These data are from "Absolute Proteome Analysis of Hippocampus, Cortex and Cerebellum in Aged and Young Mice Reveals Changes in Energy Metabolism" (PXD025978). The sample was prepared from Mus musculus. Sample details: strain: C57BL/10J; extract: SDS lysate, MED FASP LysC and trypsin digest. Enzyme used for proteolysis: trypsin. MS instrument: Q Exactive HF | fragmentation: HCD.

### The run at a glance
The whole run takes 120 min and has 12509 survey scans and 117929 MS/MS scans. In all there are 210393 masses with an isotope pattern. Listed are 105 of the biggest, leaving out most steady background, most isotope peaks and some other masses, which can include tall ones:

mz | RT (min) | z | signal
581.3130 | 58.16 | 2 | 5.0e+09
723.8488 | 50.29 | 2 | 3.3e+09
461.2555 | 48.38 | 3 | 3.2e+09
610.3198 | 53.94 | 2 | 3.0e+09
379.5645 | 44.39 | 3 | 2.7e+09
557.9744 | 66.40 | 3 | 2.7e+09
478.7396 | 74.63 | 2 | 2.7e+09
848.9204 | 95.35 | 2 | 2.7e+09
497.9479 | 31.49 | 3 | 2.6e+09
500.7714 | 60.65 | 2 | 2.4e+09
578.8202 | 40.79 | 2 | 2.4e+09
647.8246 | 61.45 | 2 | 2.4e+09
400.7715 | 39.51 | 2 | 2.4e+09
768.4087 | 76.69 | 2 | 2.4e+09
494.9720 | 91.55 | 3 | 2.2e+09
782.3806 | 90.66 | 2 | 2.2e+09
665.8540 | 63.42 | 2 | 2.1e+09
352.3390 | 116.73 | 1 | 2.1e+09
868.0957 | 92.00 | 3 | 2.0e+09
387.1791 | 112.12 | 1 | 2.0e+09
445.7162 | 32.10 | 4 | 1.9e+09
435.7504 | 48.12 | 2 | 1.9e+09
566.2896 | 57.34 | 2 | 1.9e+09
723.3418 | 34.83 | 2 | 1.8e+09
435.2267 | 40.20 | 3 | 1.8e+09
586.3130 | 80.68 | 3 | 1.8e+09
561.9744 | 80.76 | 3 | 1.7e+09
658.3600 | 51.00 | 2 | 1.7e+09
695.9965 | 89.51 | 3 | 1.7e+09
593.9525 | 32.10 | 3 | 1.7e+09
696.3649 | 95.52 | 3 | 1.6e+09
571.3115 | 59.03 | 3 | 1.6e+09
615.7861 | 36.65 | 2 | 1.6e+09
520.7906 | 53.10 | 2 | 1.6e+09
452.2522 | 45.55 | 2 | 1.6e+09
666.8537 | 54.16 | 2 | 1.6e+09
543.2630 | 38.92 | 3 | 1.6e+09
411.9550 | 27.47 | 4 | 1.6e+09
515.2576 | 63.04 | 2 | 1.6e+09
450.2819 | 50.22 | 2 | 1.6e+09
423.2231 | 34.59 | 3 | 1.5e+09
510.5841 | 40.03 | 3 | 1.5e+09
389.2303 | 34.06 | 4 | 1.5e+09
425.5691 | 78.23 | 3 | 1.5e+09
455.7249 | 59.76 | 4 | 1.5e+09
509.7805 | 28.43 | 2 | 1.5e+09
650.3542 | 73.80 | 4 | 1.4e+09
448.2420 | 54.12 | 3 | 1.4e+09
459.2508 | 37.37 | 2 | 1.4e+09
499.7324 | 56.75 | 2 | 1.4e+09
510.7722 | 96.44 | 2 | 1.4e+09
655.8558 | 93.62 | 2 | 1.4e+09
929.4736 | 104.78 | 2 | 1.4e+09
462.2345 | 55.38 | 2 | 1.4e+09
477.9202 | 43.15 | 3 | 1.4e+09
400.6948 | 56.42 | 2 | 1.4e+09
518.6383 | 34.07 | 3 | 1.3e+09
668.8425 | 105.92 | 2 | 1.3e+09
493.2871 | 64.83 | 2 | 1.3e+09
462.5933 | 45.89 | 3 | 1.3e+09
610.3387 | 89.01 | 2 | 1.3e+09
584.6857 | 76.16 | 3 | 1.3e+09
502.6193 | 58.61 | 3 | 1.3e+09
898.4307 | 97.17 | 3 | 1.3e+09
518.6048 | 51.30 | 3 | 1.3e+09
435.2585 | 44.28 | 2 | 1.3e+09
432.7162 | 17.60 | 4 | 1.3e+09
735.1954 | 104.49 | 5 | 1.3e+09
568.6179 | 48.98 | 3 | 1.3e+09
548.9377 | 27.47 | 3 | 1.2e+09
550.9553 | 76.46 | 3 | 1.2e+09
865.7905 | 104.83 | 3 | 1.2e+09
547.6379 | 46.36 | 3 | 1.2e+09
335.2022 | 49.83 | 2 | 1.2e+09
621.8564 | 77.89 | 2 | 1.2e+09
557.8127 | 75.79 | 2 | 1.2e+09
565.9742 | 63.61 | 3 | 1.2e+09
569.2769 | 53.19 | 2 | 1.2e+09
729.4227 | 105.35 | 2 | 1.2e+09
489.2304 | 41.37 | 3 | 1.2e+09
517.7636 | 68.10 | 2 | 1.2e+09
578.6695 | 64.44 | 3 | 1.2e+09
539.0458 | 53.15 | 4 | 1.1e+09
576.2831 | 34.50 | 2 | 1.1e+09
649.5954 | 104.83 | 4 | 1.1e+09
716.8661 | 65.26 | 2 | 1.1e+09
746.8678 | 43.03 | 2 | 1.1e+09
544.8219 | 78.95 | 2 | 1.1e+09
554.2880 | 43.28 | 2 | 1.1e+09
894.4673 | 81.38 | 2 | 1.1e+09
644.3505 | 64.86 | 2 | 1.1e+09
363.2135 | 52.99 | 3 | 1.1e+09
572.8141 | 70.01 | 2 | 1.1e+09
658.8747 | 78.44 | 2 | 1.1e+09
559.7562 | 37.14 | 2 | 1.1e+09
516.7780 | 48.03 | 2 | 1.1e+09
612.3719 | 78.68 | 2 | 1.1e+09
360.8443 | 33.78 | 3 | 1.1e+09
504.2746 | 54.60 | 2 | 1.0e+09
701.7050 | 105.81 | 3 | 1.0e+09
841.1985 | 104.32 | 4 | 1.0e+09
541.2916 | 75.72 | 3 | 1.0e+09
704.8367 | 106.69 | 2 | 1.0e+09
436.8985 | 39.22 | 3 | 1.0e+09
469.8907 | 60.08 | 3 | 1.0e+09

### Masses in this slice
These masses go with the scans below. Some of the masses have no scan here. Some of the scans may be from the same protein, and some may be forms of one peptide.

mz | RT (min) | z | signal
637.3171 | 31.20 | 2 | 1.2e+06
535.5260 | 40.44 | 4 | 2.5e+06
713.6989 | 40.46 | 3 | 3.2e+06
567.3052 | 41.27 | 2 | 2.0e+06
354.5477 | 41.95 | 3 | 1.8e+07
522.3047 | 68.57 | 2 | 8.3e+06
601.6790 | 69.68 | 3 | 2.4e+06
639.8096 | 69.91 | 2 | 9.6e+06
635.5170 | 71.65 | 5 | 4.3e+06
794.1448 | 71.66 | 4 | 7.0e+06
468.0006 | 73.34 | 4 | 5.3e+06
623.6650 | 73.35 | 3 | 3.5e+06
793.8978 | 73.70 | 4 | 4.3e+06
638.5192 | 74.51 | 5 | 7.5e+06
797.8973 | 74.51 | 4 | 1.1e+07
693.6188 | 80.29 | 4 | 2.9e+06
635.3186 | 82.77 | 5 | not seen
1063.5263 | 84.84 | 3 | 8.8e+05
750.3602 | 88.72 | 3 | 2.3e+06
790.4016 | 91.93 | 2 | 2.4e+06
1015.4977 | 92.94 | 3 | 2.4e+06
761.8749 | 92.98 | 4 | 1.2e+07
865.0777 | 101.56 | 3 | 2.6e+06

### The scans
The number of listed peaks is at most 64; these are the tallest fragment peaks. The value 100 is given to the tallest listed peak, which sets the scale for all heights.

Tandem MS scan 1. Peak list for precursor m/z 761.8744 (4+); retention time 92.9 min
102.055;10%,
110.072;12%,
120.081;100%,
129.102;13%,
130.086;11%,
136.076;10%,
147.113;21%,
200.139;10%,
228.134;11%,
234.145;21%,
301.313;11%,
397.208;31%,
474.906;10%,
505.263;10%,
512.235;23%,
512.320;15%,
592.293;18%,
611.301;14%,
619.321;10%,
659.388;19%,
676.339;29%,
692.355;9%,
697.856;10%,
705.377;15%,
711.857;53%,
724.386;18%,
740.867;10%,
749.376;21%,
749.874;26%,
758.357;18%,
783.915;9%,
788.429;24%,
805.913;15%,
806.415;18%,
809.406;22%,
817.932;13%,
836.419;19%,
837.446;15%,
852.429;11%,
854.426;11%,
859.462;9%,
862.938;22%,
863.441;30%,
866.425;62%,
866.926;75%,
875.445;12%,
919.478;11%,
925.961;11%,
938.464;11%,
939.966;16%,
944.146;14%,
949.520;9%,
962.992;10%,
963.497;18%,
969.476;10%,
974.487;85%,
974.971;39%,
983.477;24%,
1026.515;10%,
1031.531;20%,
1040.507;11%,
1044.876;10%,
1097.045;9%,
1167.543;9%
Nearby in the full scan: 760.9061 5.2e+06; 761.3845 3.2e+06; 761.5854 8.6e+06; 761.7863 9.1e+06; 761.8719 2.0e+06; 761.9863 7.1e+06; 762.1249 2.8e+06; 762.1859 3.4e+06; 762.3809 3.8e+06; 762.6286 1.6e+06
Fragment matches: y1 147.113, y5 505.263, y6 592.293, y7 705.377, y8 836.419, y11 1167.543, b12^2 619.321, b13^2 676.339, b14^2 711.857, b14^3 474.906, b16^2 817.932, b17^2 875.445, b26^3 866.425, y1-H2O 129.102, y1-NH3 130.086, y2-H2O 200.139, b17-NH3^2 866.926, imm E 102.055
Rank 1: PRPTRAEGSDVANAVLDGADCIMLSGETAK (prob. 90%)

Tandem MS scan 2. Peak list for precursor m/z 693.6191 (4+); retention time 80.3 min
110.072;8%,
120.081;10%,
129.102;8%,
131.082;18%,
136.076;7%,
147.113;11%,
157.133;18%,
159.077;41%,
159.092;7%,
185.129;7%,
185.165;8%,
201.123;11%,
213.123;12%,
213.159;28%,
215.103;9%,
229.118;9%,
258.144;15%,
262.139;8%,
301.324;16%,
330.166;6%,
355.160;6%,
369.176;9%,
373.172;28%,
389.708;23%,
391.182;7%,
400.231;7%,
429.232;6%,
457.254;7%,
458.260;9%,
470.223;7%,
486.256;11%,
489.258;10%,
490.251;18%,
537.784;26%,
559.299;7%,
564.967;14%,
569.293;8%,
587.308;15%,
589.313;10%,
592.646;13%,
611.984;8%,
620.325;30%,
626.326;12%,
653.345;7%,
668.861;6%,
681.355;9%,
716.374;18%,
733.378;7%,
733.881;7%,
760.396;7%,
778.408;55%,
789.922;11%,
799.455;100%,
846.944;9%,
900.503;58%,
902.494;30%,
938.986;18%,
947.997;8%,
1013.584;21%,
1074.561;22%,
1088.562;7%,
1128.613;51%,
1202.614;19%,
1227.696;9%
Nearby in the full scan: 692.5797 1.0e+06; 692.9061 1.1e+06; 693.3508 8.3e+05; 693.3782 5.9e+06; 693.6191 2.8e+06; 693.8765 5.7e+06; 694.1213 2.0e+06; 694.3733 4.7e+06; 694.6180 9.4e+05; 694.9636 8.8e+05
Fragment matches: y1 147.113, y7 681.355, y8 778.408, y8^2 389.708, b6 716.374, b11^2 668.861, b12^2 733.378, b12^3 489.258, b13^2 789.922, b14^2 846.944, b14^3 564.967, b16^2 947.997, y1-H2O 129.102, y3-NH3 258.144, y8-H2O 760.396, b16-H2O^2 938.986, internal-TID 330.166, imm H 110.072, imm F 120.081, b12^2 iso1 733.881
Rank 1: VMRTIDDRIVHELNTTVPTASFAGK (prob. 90%)

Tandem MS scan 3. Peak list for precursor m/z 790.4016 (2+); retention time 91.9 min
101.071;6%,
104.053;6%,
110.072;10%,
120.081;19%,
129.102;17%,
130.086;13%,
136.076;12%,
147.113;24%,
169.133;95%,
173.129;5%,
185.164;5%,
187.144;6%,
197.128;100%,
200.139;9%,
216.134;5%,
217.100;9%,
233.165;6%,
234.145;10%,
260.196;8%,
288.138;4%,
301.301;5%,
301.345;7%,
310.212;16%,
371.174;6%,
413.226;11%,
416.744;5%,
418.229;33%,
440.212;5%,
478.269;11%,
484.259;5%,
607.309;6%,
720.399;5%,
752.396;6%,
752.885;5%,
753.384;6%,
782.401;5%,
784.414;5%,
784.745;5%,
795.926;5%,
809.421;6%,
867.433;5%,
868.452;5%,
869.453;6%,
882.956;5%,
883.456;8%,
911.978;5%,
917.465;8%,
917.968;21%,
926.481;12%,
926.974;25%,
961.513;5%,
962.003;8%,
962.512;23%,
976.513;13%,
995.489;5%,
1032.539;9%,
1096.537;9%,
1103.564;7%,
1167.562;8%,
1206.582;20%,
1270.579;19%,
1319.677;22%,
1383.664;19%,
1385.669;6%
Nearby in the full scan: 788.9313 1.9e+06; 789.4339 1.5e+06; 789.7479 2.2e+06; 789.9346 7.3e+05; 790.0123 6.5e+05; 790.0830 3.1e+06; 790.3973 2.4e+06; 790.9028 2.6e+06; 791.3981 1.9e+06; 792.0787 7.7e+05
Fragment matches: y1 147.113, y2 260.196, y4 478.269, y5 607.309, y6 720.399, y7 867.433, y8 995.489, y9 1096.537, y10 1167.562, y11 1270.579, y12 1383.664, b2 197.128, b3 310.212, b4 413.226, b5 484.259, y1-H2O 129.102, y1-NH3 130.086, y9-CH4SO 1032.539, y11-CH4SO 1206.582, y12-CH4SO 1319.677, a2 169.133, internal-IC 217.100, internal-ICA 288.138, imm Q 101.071, imm M 104.053
Rank 1: PVICATQM[Oxidation]LESMIK (prob. 99%)

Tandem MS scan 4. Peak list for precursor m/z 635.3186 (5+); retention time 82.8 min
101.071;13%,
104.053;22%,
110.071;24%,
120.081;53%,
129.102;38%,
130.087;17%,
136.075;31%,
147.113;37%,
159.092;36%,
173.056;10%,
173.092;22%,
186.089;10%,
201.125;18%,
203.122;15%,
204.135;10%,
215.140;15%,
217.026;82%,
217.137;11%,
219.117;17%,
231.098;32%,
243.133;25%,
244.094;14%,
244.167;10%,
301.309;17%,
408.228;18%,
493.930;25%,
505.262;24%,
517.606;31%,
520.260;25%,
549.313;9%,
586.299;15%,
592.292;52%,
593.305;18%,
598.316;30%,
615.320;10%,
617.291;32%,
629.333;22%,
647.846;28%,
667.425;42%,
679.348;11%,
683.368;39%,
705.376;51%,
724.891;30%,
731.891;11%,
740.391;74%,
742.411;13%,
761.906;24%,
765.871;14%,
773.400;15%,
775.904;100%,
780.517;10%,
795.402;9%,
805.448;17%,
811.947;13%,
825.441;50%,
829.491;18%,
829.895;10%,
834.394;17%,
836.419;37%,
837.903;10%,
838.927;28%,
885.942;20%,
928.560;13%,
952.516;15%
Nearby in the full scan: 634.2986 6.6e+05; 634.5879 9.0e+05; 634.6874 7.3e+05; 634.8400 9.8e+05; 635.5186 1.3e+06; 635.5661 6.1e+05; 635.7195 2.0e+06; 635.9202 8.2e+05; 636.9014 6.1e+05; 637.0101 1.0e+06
Against scan 1, this peptide measures about 128.09 Da heavier. The peaks in common include scan 1's y1, y5, y6, y7 and y8. Shifted by that mass, divided by the ion's charge: scan 1's b12^2 to 683.368 (b13^2 here), b13^2 to 740.391 (b14^2 here), b14^2 to 775.904 (b15^2 here), b14^3 to 517.606 (b15^3 here).
Fragment matches: y1 147.113, y5 505.262, y6 592.292, y7 705.376, y8 836.419, b11^2 598.316, b12^2 647.846, b13^2 683.368, b14^2 740.391, b14^3 493.930, b15^2 775.904, b15^3 517.606, b16^2 825.441, y1-H2O 129.102, y1-NH3 130.087, y2-NH3 201.125, internal-DGA 244.094, imm M 104.053
Rank 1: KPRPTRAEGSDVANAVLDGADCIMLSGETAK (prob. 90%)

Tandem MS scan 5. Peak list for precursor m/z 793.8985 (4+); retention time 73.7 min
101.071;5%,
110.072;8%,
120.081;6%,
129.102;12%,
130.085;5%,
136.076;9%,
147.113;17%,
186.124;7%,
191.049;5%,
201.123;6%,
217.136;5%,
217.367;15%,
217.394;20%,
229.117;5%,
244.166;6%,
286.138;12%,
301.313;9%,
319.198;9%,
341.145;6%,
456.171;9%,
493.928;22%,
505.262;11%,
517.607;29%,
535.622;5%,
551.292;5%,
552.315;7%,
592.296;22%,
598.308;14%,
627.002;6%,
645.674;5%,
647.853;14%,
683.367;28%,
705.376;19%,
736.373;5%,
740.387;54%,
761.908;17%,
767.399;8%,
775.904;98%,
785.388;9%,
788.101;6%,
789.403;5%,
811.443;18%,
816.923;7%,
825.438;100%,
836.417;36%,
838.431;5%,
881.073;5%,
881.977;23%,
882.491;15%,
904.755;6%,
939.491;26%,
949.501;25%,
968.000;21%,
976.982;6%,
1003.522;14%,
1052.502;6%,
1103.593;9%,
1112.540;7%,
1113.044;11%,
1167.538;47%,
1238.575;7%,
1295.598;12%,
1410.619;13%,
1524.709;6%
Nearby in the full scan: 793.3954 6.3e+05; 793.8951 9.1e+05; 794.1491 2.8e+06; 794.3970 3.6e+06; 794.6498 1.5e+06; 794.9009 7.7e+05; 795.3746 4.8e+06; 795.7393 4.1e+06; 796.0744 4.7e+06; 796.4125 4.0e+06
Same neutral mass as scan 4, in a different charge state, but 9 min earlier. Recurring here: that scan's b15^2, b15^3, b16^2, y1, y5, y6, y7 and y8.
Fragment matches: y1 147.113, y3 319.198, y5 505.262, y6 592.296, y7 705.376, y8 836.417, y9 949.501, y10 1052.502, y11 1167.538, y12 1238.575, y13 1295.598, y14 1410.619, b11^2 598.308, b12^2 647.853, b13^2 683.367, b14^2 740.387, b14^3 493.928, b15^2 775.904, b15^3 517.607, b16^2 825.438, b17^2 881.977, b18^2 939.491, b19^2 968.000, b19^3 645.674, b20^2 1003.522, b22^2 1112.540, y1-H2O 129.102, y1-NH3 130.085, y2-NH3 201.123, b15-NH3^2 767.399, b16-NH3^2 816.923, parent-H2O^4 789.403, internal-LD 229.117, internal-DVA 286.138, b22^2 iso1 1113.044
Rank 1: KPRPTRAEGSDVANAVLDGADCIMLSGETAK (prob. 99%)

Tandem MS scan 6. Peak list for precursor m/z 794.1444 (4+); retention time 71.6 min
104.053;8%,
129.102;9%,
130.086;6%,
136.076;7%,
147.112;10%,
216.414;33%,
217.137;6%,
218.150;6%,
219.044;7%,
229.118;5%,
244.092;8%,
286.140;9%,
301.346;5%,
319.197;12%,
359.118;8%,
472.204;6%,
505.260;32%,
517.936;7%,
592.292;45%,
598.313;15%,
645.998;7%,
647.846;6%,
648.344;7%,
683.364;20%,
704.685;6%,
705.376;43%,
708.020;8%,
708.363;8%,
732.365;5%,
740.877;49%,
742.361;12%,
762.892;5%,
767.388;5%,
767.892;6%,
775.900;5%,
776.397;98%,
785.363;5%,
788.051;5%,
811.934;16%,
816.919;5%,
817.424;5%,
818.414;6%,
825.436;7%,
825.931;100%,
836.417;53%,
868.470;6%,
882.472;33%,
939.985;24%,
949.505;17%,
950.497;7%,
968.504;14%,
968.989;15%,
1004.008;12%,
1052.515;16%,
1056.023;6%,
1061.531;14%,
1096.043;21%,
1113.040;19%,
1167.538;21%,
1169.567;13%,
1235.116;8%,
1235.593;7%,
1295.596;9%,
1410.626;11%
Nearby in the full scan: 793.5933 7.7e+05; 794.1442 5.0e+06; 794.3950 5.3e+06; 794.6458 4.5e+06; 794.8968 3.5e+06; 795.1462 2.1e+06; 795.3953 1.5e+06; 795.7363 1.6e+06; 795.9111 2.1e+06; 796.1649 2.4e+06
Relative to scan 5, this peptide measures about 0.98 Da heavier. Shared peaks include scan 5's y6, y7, y8, y9, y10, y11, y13 and y14. Shifted by that mass, divided by the ion's charge: scan 5's b14^2 to 740.877, b15^2 to 776.397, b15^3 to 517.936, b16^2 to 825.931, b17^2 to 882.472.
Fragment matches: y1 147.112, y2 218.150, y3 319.197, y5 505.260, y6 592.292, y7 705.376, y8 836.417, y9 949.505, y10 1052.515, y11 1167.538, y13 1295.596, y14 1410.626, b11^2 598.313, b12^2 647.846, b13^2 683.364, b14^2 740.877, b15^2 776.397, b15^3 517.936, b16^2 825.931, b17^2 882.472, b18^2 939.985, b19^2 968.504, b19^3 645.998, b20^2 1004.008, b21^2 1061.531, b21^3 708.020, b22^2 1113.040, b22^3 742.361, b23^2 1169.567, y1-H2O 129.102, y1-NH3 130.086, y8-H2O 818.414, b14-NH3^2 732.365, b15-H2O^2 767.388, b16-H2O^2 816.919, b16-NH3^2 817.424, internal-DC 219.044, internal-LD 229.118, internal-DGA 244.092, internal-DVA 286.140, internal-DGAD 359.118, imm M 104.053, b12^2 iso1 648.344, b15-H2O^2 iso1 767.892
Rank 1: KPRPTRAEGSDVAN[Deamidated]AVLDGADCIMLSGETAK (prob. 99%)

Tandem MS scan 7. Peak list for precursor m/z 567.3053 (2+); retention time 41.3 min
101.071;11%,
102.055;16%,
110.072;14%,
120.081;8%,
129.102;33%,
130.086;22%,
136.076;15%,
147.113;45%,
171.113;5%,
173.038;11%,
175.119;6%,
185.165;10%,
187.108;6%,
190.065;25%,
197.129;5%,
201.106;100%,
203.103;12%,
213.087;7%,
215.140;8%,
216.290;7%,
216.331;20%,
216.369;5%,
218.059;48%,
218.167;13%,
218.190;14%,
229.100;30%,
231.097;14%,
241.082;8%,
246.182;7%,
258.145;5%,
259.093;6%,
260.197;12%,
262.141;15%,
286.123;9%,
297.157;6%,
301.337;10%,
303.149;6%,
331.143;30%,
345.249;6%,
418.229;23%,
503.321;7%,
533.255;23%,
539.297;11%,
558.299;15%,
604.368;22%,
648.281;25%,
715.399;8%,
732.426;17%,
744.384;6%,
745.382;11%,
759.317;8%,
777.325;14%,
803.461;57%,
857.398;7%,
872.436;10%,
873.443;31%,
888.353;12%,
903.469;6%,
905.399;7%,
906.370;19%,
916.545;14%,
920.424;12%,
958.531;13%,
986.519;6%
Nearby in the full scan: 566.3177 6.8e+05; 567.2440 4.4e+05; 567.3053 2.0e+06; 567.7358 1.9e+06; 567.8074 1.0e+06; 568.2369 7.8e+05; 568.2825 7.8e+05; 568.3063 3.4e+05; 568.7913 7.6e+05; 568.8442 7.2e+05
Fragment matches: y1 147.113, y2 246.182, y3 345.249, y5 503.321, y6 604.368, y7 732.426, y8 803.461, y9 916.545, b2 218.059, b3 331.143, y1-H2O 129.102, y1-NH3 130.086, y7-NH3 715.399, a2 190.065, a3 303.149, parent-H2O^2 558.299, internal-SAV 258.145, imm Q 101.071
Rank 1: NCIAQTSAVVK (prob. 99%)

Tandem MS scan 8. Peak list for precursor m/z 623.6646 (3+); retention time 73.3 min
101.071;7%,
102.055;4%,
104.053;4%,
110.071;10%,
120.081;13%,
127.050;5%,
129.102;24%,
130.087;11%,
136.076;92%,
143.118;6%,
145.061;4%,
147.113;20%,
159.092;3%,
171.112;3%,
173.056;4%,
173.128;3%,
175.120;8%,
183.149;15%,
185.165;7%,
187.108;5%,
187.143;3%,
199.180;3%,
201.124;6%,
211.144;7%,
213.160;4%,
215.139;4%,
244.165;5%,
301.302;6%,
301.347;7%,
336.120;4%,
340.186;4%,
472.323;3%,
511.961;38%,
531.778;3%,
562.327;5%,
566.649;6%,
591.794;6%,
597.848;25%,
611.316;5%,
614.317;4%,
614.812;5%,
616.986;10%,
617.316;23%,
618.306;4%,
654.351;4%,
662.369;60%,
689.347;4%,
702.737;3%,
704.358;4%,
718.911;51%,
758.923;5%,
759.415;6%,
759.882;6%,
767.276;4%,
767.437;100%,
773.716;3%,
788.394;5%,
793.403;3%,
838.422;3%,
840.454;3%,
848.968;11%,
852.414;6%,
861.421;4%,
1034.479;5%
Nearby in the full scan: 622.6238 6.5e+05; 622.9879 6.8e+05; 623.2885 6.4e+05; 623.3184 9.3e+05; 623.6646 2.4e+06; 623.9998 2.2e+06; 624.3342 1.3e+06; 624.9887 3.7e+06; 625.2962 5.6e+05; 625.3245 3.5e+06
Fragment matches: y1 175.120, y4 472.323, y9^2 562.327, y10^2 597.848, y11^2 662.369, y12^2 718.911, y13^2 767.437, y13^3 511.961, y14^2 848.968, b2 173.056, b3 336.120, y13-NH3^2 758.923, y14-NH3^2 840.454, a2 145.061, internal-AV-CO 143.118, internal-AV 171.112, internal-PL-CO 183.149, internal-PL 211.144, internal-PLE 340.186, imm Q 101.071, imm E 102.055, imm M 104.053, imm H 110.071, imm Y 136.076
Rank 1: GDYPLEAVRMQHLIAR (prob. 99%)

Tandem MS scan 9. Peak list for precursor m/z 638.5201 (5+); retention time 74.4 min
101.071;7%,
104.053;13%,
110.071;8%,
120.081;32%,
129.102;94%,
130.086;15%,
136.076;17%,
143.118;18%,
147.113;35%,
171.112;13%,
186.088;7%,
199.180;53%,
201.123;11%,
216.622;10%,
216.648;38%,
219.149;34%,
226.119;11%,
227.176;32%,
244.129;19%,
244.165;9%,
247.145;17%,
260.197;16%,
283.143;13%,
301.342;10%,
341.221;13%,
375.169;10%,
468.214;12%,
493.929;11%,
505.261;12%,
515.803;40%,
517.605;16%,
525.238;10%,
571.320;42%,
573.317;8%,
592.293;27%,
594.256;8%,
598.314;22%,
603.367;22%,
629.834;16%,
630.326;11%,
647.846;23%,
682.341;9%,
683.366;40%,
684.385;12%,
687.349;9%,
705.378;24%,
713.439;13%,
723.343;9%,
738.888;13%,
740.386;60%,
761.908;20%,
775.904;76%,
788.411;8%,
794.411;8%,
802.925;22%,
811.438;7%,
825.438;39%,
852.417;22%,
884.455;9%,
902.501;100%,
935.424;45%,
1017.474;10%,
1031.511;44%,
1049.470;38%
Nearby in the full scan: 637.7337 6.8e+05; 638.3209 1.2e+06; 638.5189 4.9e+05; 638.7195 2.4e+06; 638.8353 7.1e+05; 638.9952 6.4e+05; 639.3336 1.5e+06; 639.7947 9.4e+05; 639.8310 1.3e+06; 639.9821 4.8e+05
Relative to scan 5, this peptide measures about 16.00 Da heavier. The peaks in common include that scan's b14^3, b15^2, b15^3, b16^2, y1, y5, y6 and y7. Moved by the same mass: scan 5's y8 to 852.417.
Fragment matches: y1 147.113, y5 505.261, y6 592.293, y7 705.378, y8 852.417, b11^2 598.314, b12^2 647.846, b13^2 683.366, b14^2 740.386, b14^3 493.929, b15^2 775.904, b15^3 517.605, b16^2 825.438, y1-H2O 129.102, y1-NH3 130.086, y2-NH3 201.123, y5-H2O^2 244.129, y8-CH4SO 788.411, imm M 104.053
Rank 1: KPRPTRAEGSDVANAVLDGADCIM[Oxidation]LSGETAK (prob. 90%)

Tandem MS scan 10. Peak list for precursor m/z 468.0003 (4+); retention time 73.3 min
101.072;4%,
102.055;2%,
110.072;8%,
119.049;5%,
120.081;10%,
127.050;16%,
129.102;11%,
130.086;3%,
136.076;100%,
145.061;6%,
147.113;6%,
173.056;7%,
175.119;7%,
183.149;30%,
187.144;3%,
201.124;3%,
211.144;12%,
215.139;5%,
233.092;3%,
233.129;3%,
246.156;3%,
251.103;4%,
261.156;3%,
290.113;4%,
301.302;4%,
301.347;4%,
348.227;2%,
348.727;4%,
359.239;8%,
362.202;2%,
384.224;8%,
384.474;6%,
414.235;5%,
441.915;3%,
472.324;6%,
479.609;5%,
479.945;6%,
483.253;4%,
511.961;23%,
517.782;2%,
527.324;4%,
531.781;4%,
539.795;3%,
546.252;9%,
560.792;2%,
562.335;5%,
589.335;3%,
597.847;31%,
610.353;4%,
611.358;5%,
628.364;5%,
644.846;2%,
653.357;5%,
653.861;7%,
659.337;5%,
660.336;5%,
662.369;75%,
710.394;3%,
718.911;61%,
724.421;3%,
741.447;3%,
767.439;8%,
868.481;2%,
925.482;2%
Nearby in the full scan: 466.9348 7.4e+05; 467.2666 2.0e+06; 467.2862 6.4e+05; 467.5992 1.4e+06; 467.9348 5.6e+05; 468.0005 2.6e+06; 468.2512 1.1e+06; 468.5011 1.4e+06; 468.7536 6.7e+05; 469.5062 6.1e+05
The same neutral mass as scan 8, at another charge and at about the same time. Recurring here: scan 8's y1, y4, y9^2, y10^2, y11^2, y12^2, y13^2 and y13^3.
Fragment matches: y1 175.119, y2 246.156, y3 359.239, y4 472.324, y7 868.481, y9^2 562.335, y10^2 597.847, y11^2 662.369, y11^3 441.915, y12^2 718.911, y12^3 479.609, y13^2 767.439, y13^3 511.961, y13^4 384.224, b2 173.056, b5 546.252, y10-NH3^2 589.335, y11-NH3^2 653.861, y12-NH3^2 710.394, a2 145.061, internal-PL-CO 183.149, internal-PL 211.144, imm Q 101.072, imm E 102.055, imm H 110.072, imm Y 136.076, y13^4 iso1 384.474, y12^3 iso1 479.945
Rank 1: GDYPLEAVRMQHLIAR (prob. 99%)

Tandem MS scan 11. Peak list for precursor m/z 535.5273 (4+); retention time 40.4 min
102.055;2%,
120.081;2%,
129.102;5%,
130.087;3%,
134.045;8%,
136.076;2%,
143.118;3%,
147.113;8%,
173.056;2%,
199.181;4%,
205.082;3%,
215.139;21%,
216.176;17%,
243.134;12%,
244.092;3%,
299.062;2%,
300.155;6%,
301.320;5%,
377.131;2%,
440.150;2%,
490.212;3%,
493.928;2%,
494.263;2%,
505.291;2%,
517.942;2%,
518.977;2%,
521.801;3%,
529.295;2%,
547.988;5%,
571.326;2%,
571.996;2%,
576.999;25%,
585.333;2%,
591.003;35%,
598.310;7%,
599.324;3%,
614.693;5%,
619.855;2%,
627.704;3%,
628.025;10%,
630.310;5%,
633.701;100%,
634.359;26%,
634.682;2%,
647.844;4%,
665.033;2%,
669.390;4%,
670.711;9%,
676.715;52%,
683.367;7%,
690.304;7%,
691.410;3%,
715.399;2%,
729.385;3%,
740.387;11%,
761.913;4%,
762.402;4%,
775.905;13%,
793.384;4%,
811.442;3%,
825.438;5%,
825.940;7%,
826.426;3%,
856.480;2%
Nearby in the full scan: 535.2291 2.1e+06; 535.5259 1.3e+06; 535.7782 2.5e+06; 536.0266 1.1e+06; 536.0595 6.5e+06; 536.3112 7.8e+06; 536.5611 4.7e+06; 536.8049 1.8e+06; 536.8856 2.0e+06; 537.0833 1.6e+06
Relative to scan 4, the neutral mass is about 1033.48 Da lighter. Recurring here: scan 4's b11^2, b12^2, b13^2, b14^2, b14^3, b15^2 and b16^2.
Fragment matches: y1 134.045, y2 205.082, y4 377.131, y5 490.212, b11^2 598.310, b12^2 647.844, b13^2 683.367, b14^2 740.387, b14^3 493.928, b15^2 775.905, b16^2 825.438, y3-H2O 244.092, imm E 102.055, b14^3 iso1 494.263, b16^2 iso1 825.940
Rank 1: KPRPTRAEGSDVANAVLDGAD (prob. 90%)

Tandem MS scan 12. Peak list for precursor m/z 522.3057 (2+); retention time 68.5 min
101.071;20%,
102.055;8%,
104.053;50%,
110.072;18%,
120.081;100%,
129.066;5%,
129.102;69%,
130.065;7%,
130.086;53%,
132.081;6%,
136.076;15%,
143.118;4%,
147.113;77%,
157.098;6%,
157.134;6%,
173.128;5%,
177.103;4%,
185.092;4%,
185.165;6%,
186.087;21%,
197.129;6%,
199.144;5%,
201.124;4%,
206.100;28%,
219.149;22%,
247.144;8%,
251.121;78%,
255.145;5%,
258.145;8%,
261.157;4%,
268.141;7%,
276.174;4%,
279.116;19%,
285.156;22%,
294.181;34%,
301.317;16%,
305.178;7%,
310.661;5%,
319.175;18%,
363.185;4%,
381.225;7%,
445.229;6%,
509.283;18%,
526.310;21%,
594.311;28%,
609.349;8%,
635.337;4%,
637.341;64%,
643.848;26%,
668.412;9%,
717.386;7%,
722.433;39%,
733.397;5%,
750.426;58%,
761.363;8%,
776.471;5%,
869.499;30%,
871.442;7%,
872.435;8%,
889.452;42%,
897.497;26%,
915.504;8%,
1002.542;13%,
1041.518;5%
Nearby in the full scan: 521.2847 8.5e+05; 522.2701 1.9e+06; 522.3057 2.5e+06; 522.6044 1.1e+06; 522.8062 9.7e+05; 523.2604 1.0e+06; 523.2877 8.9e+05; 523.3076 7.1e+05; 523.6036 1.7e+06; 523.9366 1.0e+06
Fragment matches: y1 147.113, y2 294.181, y6 776.471, b2 268.141, b3 381.225, b4 509.283, b4^2 255.145, b5 637.341, b5^2 319.175, b6 750.426, b7 897.497, y1-H2O 129.102, y1-NH3 130.086, b5-NH3^2 310.661, b6-NH3 733.397, a5 609.349, a6 722.433, a7 869.499, internal-RLQQ 526.310, imm Q 101.071, imm F 120.081
Rank 1: [Gln->pyro-Glu]-QRLQQLFK (prob. 99%)

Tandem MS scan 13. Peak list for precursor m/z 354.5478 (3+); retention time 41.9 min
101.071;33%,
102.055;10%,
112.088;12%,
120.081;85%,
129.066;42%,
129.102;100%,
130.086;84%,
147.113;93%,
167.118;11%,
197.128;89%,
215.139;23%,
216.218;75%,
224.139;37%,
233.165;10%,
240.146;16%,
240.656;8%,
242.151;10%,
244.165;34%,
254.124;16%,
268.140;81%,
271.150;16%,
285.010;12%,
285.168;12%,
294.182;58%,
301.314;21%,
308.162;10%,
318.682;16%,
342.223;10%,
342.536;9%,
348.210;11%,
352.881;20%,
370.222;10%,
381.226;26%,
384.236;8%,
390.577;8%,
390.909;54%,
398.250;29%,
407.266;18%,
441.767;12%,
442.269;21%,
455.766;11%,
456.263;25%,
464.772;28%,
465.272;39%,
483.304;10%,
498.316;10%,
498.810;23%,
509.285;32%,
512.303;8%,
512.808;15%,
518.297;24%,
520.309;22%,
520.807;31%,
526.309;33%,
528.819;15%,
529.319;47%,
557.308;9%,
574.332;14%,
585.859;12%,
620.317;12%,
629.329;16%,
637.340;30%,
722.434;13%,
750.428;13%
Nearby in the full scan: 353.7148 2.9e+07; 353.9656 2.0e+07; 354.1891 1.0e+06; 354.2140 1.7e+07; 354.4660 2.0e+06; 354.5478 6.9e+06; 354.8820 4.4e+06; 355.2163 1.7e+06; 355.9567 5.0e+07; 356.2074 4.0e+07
Fragment matches: y1 147.113, y2 294.182, y3 407.266, b2 285.168, b3 398.250, b4 526.309, y1-H2O 129.102, y1-NH3 130.086, y4-NH3 518.297, b2-NH3 268.140, b3-NH3 381.226, b4-NH3 509.285, b5-NH3 637.340, b5-H2O^2 318.682, b6-NH3 750.428, a1 101.071, a4 498.316, parent-H2O^3 348.210, imm R-NH3 112.088, imm F 120.081
Rank 1: QRLQQLFK with an M+1 precursor (prob. 99%)

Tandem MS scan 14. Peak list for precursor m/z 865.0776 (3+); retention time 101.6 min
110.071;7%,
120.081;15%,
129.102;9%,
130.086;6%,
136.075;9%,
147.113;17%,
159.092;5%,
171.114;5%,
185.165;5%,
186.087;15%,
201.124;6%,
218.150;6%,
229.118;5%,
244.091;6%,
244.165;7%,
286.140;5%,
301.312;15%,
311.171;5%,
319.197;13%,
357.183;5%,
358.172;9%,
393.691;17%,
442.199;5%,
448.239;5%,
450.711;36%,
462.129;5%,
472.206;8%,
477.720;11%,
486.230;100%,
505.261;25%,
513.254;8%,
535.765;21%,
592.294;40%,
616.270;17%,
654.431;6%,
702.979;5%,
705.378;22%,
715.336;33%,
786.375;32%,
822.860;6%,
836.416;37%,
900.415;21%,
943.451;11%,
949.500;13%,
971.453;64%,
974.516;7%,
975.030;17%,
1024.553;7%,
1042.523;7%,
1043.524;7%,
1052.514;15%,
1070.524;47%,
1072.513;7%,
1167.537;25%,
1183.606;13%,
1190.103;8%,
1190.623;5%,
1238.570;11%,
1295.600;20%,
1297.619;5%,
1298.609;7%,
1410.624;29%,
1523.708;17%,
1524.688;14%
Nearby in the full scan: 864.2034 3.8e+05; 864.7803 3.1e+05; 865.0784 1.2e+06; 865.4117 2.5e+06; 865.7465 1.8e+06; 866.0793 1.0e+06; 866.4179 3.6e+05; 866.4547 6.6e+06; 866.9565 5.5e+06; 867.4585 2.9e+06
Against scan 1, the neutral mass is about 451.26 Da lighter. Recurring here: that scan's y1, y5, y6, y7, y8 and y11. Moved by the same mass, divided by the ion's charge: that scan's b12^2 to 393.691 (b8^2 here), b13^2 to 450.711 (b9^2 here), b14^2 to 486.230 (b10^2 here).
Fragment matches: y1 147.113, y2 218.150, y3 319.197, y4 448.239, y5 505.261, y6 592.294, y7 705.378, y8 836.416, y9 949.500, y10 1052.514, y11 1167.537, y12 1238.570, y13 1295.600, y14 1410.624, y15 1523.708, b6 616.270, b7 715.336, b7^2 358.172, b8 786.375, b8^2 393.691, b9 900.415, b9^2 450.711, b10 971.453, b10^2 486.230, b11 1070.524, b11^2 535.765, b12 1183.606, b17^2 822.860, y1-H2O 129.102, y1-NH3 130.086, y2-NH3 201.124, b9-NH3^2 442.199, b10-NH3^2 477.720, b16-NH3 1524.688, a11 1042.523, internal-VA 171.114, internal-AN 186.087, internal-LD 229.118, internal-DGA 244.091, internal-DVA 286.140, a11 iso1 1043.524
Rank 1: RAEGSDVANAVLDGADCIMLSGETAK (prob. 99%)

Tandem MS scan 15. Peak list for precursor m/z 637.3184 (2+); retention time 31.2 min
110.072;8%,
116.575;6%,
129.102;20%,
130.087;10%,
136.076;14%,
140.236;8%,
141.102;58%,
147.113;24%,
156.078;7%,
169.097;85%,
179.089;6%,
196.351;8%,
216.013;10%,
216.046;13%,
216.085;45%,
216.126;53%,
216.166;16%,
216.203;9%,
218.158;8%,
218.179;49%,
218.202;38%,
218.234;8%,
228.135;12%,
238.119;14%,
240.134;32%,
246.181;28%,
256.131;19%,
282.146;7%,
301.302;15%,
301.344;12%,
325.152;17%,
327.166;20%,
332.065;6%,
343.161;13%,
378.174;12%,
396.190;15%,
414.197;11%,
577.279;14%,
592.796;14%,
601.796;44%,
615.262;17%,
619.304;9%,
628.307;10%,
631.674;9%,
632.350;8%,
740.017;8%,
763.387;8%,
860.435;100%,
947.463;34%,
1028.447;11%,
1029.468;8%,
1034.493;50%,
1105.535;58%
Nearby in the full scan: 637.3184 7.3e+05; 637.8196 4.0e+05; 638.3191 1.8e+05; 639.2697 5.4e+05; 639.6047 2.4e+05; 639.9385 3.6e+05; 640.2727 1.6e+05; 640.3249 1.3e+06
Fragment matches: y1 147.113, y2 246.181, y5 577.279, y7 763.387, y8 860.435, y9 947.463, y10 1034.493, y11 1105.535, y12^2 601.796, b2 169.097, b3 240.134, b4 327.166, b5 414.197, b11 1028.447, y1-H2O 129.102, y1-NH3 130.087, y12-H2O^2 592.796, b5-H2O 396.190, a2 141.102, parent-H2O^2 628.307, internal-PAS-H2O 238.119, internal-PAS 256.131, internal-PASS 343.161, internal-PSVSED 615.262
Rank 1: APASSPSVSEDVK (prob. 99%)

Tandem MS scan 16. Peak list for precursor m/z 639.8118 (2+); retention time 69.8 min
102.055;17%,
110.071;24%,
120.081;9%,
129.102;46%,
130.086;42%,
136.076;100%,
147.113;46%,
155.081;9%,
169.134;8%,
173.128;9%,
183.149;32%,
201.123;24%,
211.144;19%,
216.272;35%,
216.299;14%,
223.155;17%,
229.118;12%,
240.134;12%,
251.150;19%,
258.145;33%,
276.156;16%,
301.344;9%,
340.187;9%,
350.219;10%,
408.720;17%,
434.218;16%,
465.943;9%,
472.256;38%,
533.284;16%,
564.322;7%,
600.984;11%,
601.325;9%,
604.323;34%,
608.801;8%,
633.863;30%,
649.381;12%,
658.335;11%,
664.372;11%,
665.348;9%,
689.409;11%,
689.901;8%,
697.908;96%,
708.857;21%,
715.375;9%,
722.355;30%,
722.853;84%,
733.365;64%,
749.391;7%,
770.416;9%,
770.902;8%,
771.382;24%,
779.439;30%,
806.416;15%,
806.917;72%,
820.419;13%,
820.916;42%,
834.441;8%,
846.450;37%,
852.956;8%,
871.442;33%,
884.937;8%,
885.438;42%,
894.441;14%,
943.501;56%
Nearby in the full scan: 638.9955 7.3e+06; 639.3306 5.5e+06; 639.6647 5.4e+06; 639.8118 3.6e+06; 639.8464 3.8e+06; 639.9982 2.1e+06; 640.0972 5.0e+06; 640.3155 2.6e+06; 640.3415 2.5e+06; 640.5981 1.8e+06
Fragment matches: y3 434.218, y4 533.284, y5 604.323, y6 733.365, y7 846.450, y8 943.501, y8^2 472.256, internal-PLE 340.187, imm E 102.055, imm Y 136.076
Rank 1: GDYPLEAVRMQ (prob. 99%)

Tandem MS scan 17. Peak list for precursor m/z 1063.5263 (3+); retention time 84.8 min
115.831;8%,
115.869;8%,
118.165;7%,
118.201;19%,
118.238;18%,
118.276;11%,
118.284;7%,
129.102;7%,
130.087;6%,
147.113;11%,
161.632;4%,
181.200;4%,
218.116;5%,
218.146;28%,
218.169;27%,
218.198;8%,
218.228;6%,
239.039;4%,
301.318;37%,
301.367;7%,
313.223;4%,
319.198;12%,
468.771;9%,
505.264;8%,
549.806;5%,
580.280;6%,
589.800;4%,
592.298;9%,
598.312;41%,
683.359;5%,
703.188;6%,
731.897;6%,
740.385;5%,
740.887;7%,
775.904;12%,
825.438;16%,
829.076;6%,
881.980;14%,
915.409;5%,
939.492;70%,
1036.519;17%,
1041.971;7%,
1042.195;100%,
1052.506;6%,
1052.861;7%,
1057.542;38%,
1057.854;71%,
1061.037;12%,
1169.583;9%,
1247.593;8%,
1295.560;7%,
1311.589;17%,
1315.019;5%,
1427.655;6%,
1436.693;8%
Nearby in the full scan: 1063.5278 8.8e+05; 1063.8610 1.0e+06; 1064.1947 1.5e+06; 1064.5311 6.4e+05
The same neutral mass as scan 9, in a different charge state, but 10 min later. The peaks in common include scan 9's b11^2, b13^2, b14^2, b15^2, b16^2, y1, y5 and y6.
Fragment matches: y1 147.113, y2 218.146, y3 319.198, y5 505.264, y6 592.298, y13 1311.589, b8^2 468.771, b11^2 598.312, b13^2 683.359, b14^2 740.385, b15^2 775.904, b16^2 825.438, b17^2 881.980, b18^2 939.492, b21^2 1061.037, y1-H2O 129.102, y1-NH3 130.087, y13-CH4SO 1247.593, b11-NH3^2 589.800, parent-CH4SO^3 1042.195, parent-NH3^3 1057.854, b14^2 iso1 740.887
Rank 1: KPRPTRAEGSDVANAVLDGADCIM[Oxidation]LSGETAK (prob. 90%)

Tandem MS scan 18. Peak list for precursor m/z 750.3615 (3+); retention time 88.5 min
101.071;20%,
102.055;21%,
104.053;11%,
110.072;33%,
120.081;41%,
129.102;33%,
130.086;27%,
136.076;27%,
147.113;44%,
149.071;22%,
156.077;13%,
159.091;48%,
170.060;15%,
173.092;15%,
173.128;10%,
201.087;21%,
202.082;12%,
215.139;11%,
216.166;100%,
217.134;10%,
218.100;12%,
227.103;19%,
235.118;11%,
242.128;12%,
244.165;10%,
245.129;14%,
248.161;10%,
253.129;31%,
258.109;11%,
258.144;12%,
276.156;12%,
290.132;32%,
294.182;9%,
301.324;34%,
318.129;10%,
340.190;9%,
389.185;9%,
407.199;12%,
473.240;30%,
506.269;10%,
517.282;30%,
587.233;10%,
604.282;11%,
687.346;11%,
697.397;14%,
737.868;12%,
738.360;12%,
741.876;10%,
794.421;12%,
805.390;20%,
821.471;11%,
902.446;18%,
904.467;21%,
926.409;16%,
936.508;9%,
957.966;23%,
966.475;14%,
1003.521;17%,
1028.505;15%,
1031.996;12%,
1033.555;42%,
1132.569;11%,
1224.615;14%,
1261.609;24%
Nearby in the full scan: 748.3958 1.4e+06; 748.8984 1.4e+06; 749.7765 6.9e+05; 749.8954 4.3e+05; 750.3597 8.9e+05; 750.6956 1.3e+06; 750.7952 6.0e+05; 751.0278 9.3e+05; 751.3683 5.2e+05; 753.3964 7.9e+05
Fragment matches: y1 147.113, y6 805.390, y7 904.467, y8 1003.521, y9 1132.569, y10 1261.609, y12^2 737.868, y13^2 794.421, y15^2 902.446, y16^2 966.475, y17^2 1031.996, b2 318.129, y1-H2O 129.102, y1-NH3 130.086, y16-NH3^2 957.966, a2 290.132, imm Q 101.071, imm E 102.055, imm M 104.053, imm W 159.091
Rank 1: WMQSELNVEEVVNDRSWK (prob. 99%)

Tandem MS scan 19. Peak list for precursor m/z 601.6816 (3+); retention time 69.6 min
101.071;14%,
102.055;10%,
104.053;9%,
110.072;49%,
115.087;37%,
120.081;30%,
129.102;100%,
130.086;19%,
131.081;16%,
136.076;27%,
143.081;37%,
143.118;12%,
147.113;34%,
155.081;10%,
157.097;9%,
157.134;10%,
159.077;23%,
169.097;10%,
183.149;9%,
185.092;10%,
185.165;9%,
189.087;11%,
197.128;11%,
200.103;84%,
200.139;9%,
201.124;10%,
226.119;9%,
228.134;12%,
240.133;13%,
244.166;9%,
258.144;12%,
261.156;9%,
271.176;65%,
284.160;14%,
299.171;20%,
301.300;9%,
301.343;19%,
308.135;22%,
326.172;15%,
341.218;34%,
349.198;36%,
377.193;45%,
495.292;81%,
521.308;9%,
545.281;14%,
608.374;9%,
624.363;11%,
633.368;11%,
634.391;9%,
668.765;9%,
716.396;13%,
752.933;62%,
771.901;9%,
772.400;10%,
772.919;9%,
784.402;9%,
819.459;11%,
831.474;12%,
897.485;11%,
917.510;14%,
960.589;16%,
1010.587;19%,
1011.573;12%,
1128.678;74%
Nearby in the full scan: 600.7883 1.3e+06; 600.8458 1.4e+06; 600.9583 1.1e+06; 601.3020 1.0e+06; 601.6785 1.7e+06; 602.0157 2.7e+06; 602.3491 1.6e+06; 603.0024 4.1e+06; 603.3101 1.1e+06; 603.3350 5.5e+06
Fragment matches: y1 147.113, y2 244.166, y3 341.218, y5 495.292, y6 608.374, y10 960.589, y12 1128.678, y13^2 633.368, y16^2 752.933, b2 143.081, b3 200.103, b4 299.171, y1-H2O 129.102, y1-NH3 130.086, a2 115.087, a4 271.176, internal-PG 155.081, internal-GV 157.097, internal-PA 169.097, internal-VP 197.128, internal-AGV 228.134, internal-PAA 240.133, internal-PAAH 377.193, internal-PAPAAL 521.308, internal-PAAHPA 545.281, imm H 110.072
Rank 1: AAGVPAAHPAPAALLPGPPK (prob. 99%)

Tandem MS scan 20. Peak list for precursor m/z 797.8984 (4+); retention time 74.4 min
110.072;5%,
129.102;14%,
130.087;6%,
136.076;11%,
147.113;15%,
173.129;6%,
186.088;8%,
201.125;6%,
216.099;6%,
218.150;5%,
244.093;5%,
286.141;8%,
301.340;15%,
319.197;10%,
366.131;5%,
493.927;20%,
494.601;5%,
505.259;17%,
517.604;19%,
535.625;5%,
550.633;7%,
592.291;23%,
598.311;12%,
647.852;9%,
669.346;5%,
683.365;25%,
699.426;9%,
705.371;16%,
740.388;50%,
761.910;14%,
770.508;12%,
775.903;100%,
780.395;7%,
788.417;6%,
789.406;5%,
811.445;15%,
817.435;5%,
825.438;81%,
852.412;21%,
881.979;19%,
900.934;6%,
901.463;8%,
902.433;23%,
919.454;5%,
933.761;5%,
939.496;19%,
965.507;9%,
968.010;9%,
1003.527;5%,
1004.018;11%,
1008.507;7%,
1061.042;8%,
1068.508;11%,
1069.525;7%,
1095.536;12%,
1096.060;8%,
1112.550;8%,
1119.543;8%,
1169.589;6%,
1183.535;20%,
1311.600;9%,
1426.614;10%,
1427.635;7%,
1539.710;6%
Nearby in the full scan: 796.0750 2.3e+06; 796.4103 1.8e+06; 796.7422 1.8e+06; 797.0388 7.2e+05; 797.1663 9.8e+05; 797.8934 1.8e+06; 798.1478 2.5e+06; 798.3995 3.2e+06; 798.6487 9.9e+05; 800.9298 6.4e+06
The same neutral mass as scan 9, in a different charge state and at about the same time. Shared peaks include that scan's b15^2, b15^3, b16^2, y1, y5, y6, y7 and y8.
Fragment matches: y1 147.113, y2 218.150, y3 319.197, y5 505.259, y6 592.291, y7 705.371, y8 852.412, y9 965.507, y10 1068.508, y11 1183.535, y13 1311.600, y14 1426.614, y15 1539.710, b11^2 598.311, b12^2 647.852, b13^2 683.365, b14^2 740.388, b14^3 493.927, b15^2 775.903, b15^3 517.604, b16^2 825.438, b16^3 550.633, b17^2 881.979, b18^2 939.496, b19^2 968.010, b20^2 1003.527, b20^3 669.346, b21^2 1061.042, b22^2 1112.550, y1-H2O 129.102, y1-NH3 130.087, y2-NH3 201.125, y8-CH4SO 788.417, internal-AN 186.088, internal-DGA 244.093, internal-DVA 286.141
Rank 1: KPRPTRAEGSDVANAVLDGADCIM[Oxidation]LSGETAK (prob. 99%)

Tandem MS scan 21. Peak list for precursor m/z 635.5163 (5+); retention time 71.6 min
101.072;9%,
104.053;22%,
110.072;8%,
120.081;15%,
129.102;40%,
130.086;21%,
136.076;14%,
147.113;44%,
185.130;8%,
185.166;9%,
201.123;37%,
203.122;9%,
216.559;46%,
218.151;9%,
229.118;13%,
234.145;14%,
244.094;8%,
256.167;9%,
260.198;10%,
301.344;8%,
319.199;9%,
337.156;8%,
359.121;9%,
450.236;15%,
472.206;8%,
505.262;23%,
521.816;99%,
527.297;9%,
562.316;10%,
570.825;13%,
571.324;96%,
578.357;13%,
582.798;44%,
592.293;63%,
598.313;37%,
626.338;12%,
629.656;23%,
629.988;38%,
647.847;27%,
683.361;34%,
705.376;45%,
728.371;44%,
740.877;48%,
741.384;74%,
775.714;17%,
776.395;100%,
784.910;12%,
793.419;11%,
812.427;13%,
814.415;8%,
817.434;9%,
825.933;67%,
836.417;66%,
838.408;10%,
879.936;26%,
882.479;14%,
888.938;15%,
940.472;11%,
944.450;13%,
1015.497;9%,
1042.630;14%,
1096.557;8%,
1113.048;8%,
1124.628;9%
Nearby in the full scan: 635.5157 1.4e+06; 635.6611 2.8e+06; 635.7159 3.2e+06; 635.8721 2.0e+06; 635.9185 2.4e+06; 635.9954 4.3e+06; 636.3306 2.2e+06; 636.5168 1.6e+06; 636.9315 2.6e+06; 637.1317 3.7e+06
Same neutral mass as scan 6, at another charge and at about the same time. The peaks in common include scan 6's b22^2, y1, y2, y3, y5, y6, y7 and y8.
Fragment matches: y1 147.113, y2 218.151, y3 319.199, y5 505.262, y6 592.293, y7 705.376, y8 836.417, b11^2 598.313, b12^2 647.847, b13^2 683.361, b14^2 740.877, b15^2 776.395, b16^2 825.933, b17^2 882.479, b22^2 1113.048, y1-H2O 129.102, y1-NH3 130.086, y2-NH3 201.123, y17-H2O^2 838.408, internal-LD 229.118, internal-DGA 244.094, internal-DGAD 359.121, imm M 104.053, b14^2 iso1 741.384
Rank 1: KPRPTRAEGSDVAN[Deamidated]AVLDGADCIMLSGETAK (prob. 99%)

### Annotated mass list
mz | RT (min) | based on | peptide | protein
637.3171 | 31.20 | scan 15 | APASSPSVSEDVK | Slc4a1ap
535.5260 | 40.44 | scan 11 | KPRPTRAEGSDVANAVLDGAD | Pkm
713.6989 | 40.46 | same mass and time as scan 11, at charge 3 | KPRPTRAEGSDVANAVLDGAD | Pkm
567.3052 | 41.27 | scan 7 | NCIAQTSAVVK | Mix23
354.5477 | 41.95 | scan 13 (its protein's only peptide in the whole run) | QRLQQLFK with an M+1 precursor | Tomm7 (rests on one peptide)
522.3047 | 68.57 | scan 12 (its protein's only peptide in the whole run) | [Gln->pyro-Glu]-QRLQQLFK | Tomm7 (rests on one peptide)
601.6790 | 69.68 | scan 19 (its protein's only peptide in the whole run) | AAGVPAAHPAPAALLPGPPK | Nyap1 (rests on one peptide)
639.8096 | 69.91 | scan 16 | GDYPLEAVRMQ | Pkm
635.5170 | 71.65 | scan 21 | KPRPTRAEGSDVAN[Deamidated]AVLDGADCIMLSGETAK | Pkm
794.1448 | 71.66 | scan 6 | KPRPTRAEGSDVAN[Deamidated]AVLDGADCIMLSGETAK | Pkm
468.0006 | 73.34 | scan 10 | GDYPLEAVRMQHLIAR | Pkm
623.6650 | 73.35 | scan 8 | GDYPLEAVRMQHLIAR | Pkm
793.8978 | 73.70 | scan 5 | KPRPTRAEGSDVANAVLDGADCIMLSGETAK | Pkm
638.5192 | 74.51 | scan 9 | KPRPTRAEGSDVANAVLDGADCIM[Oxidation]LSGETAK | Pkm
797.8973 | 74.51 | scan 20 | KPRPTRAEGSDVANAVLDGADCIM[Oxidation]LSGETAK | Pkm
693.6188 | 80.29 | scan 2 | VMRTIDDRIVHELNTTVPTASFAGK | Mix23
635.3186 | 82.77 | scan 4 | KPRPTRAEGSDVANAVLDGADCIMLSGETAK | Pkm
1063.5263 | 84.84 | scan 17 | KPRPTRAEGSDVANAVLDGADCIM[Oxidation]LSGETAK | Pkm
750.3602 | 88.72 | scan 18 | WMQSELNVEEVVNDRSWK | Mix23
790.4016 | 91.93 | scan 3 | PVICATQM[Oxidation]LESMIK | Pkm
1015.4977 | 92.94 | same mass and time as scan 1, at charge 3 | PRPTRAEGSDVANAVLDGADCIMLSGETAK | Pkm
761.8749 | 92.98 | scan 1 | PRPTRAEGSDVANAVLDGADCIMLSGETAK | Pkm
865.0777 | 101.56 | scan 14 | RAEGSDVANAVLDGADCIMLSGETAK | Pkm

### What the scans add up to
- Scans 1, 3, 4, 5, 6, 8, 9, 10, 11, 14, 16, 17, 20 and 21: 7 peptides of Pyruvate kinase PKM (Pkm, P52480). These scans cover residues 323-383 of its 531 residues.
- Scans 2, 7 and 18: 3 peptides of Protein MIX23 (Mix23, Q8R3Q6). These scans cover residues 22-46, 73-83 and 111-128 of its 144 residues.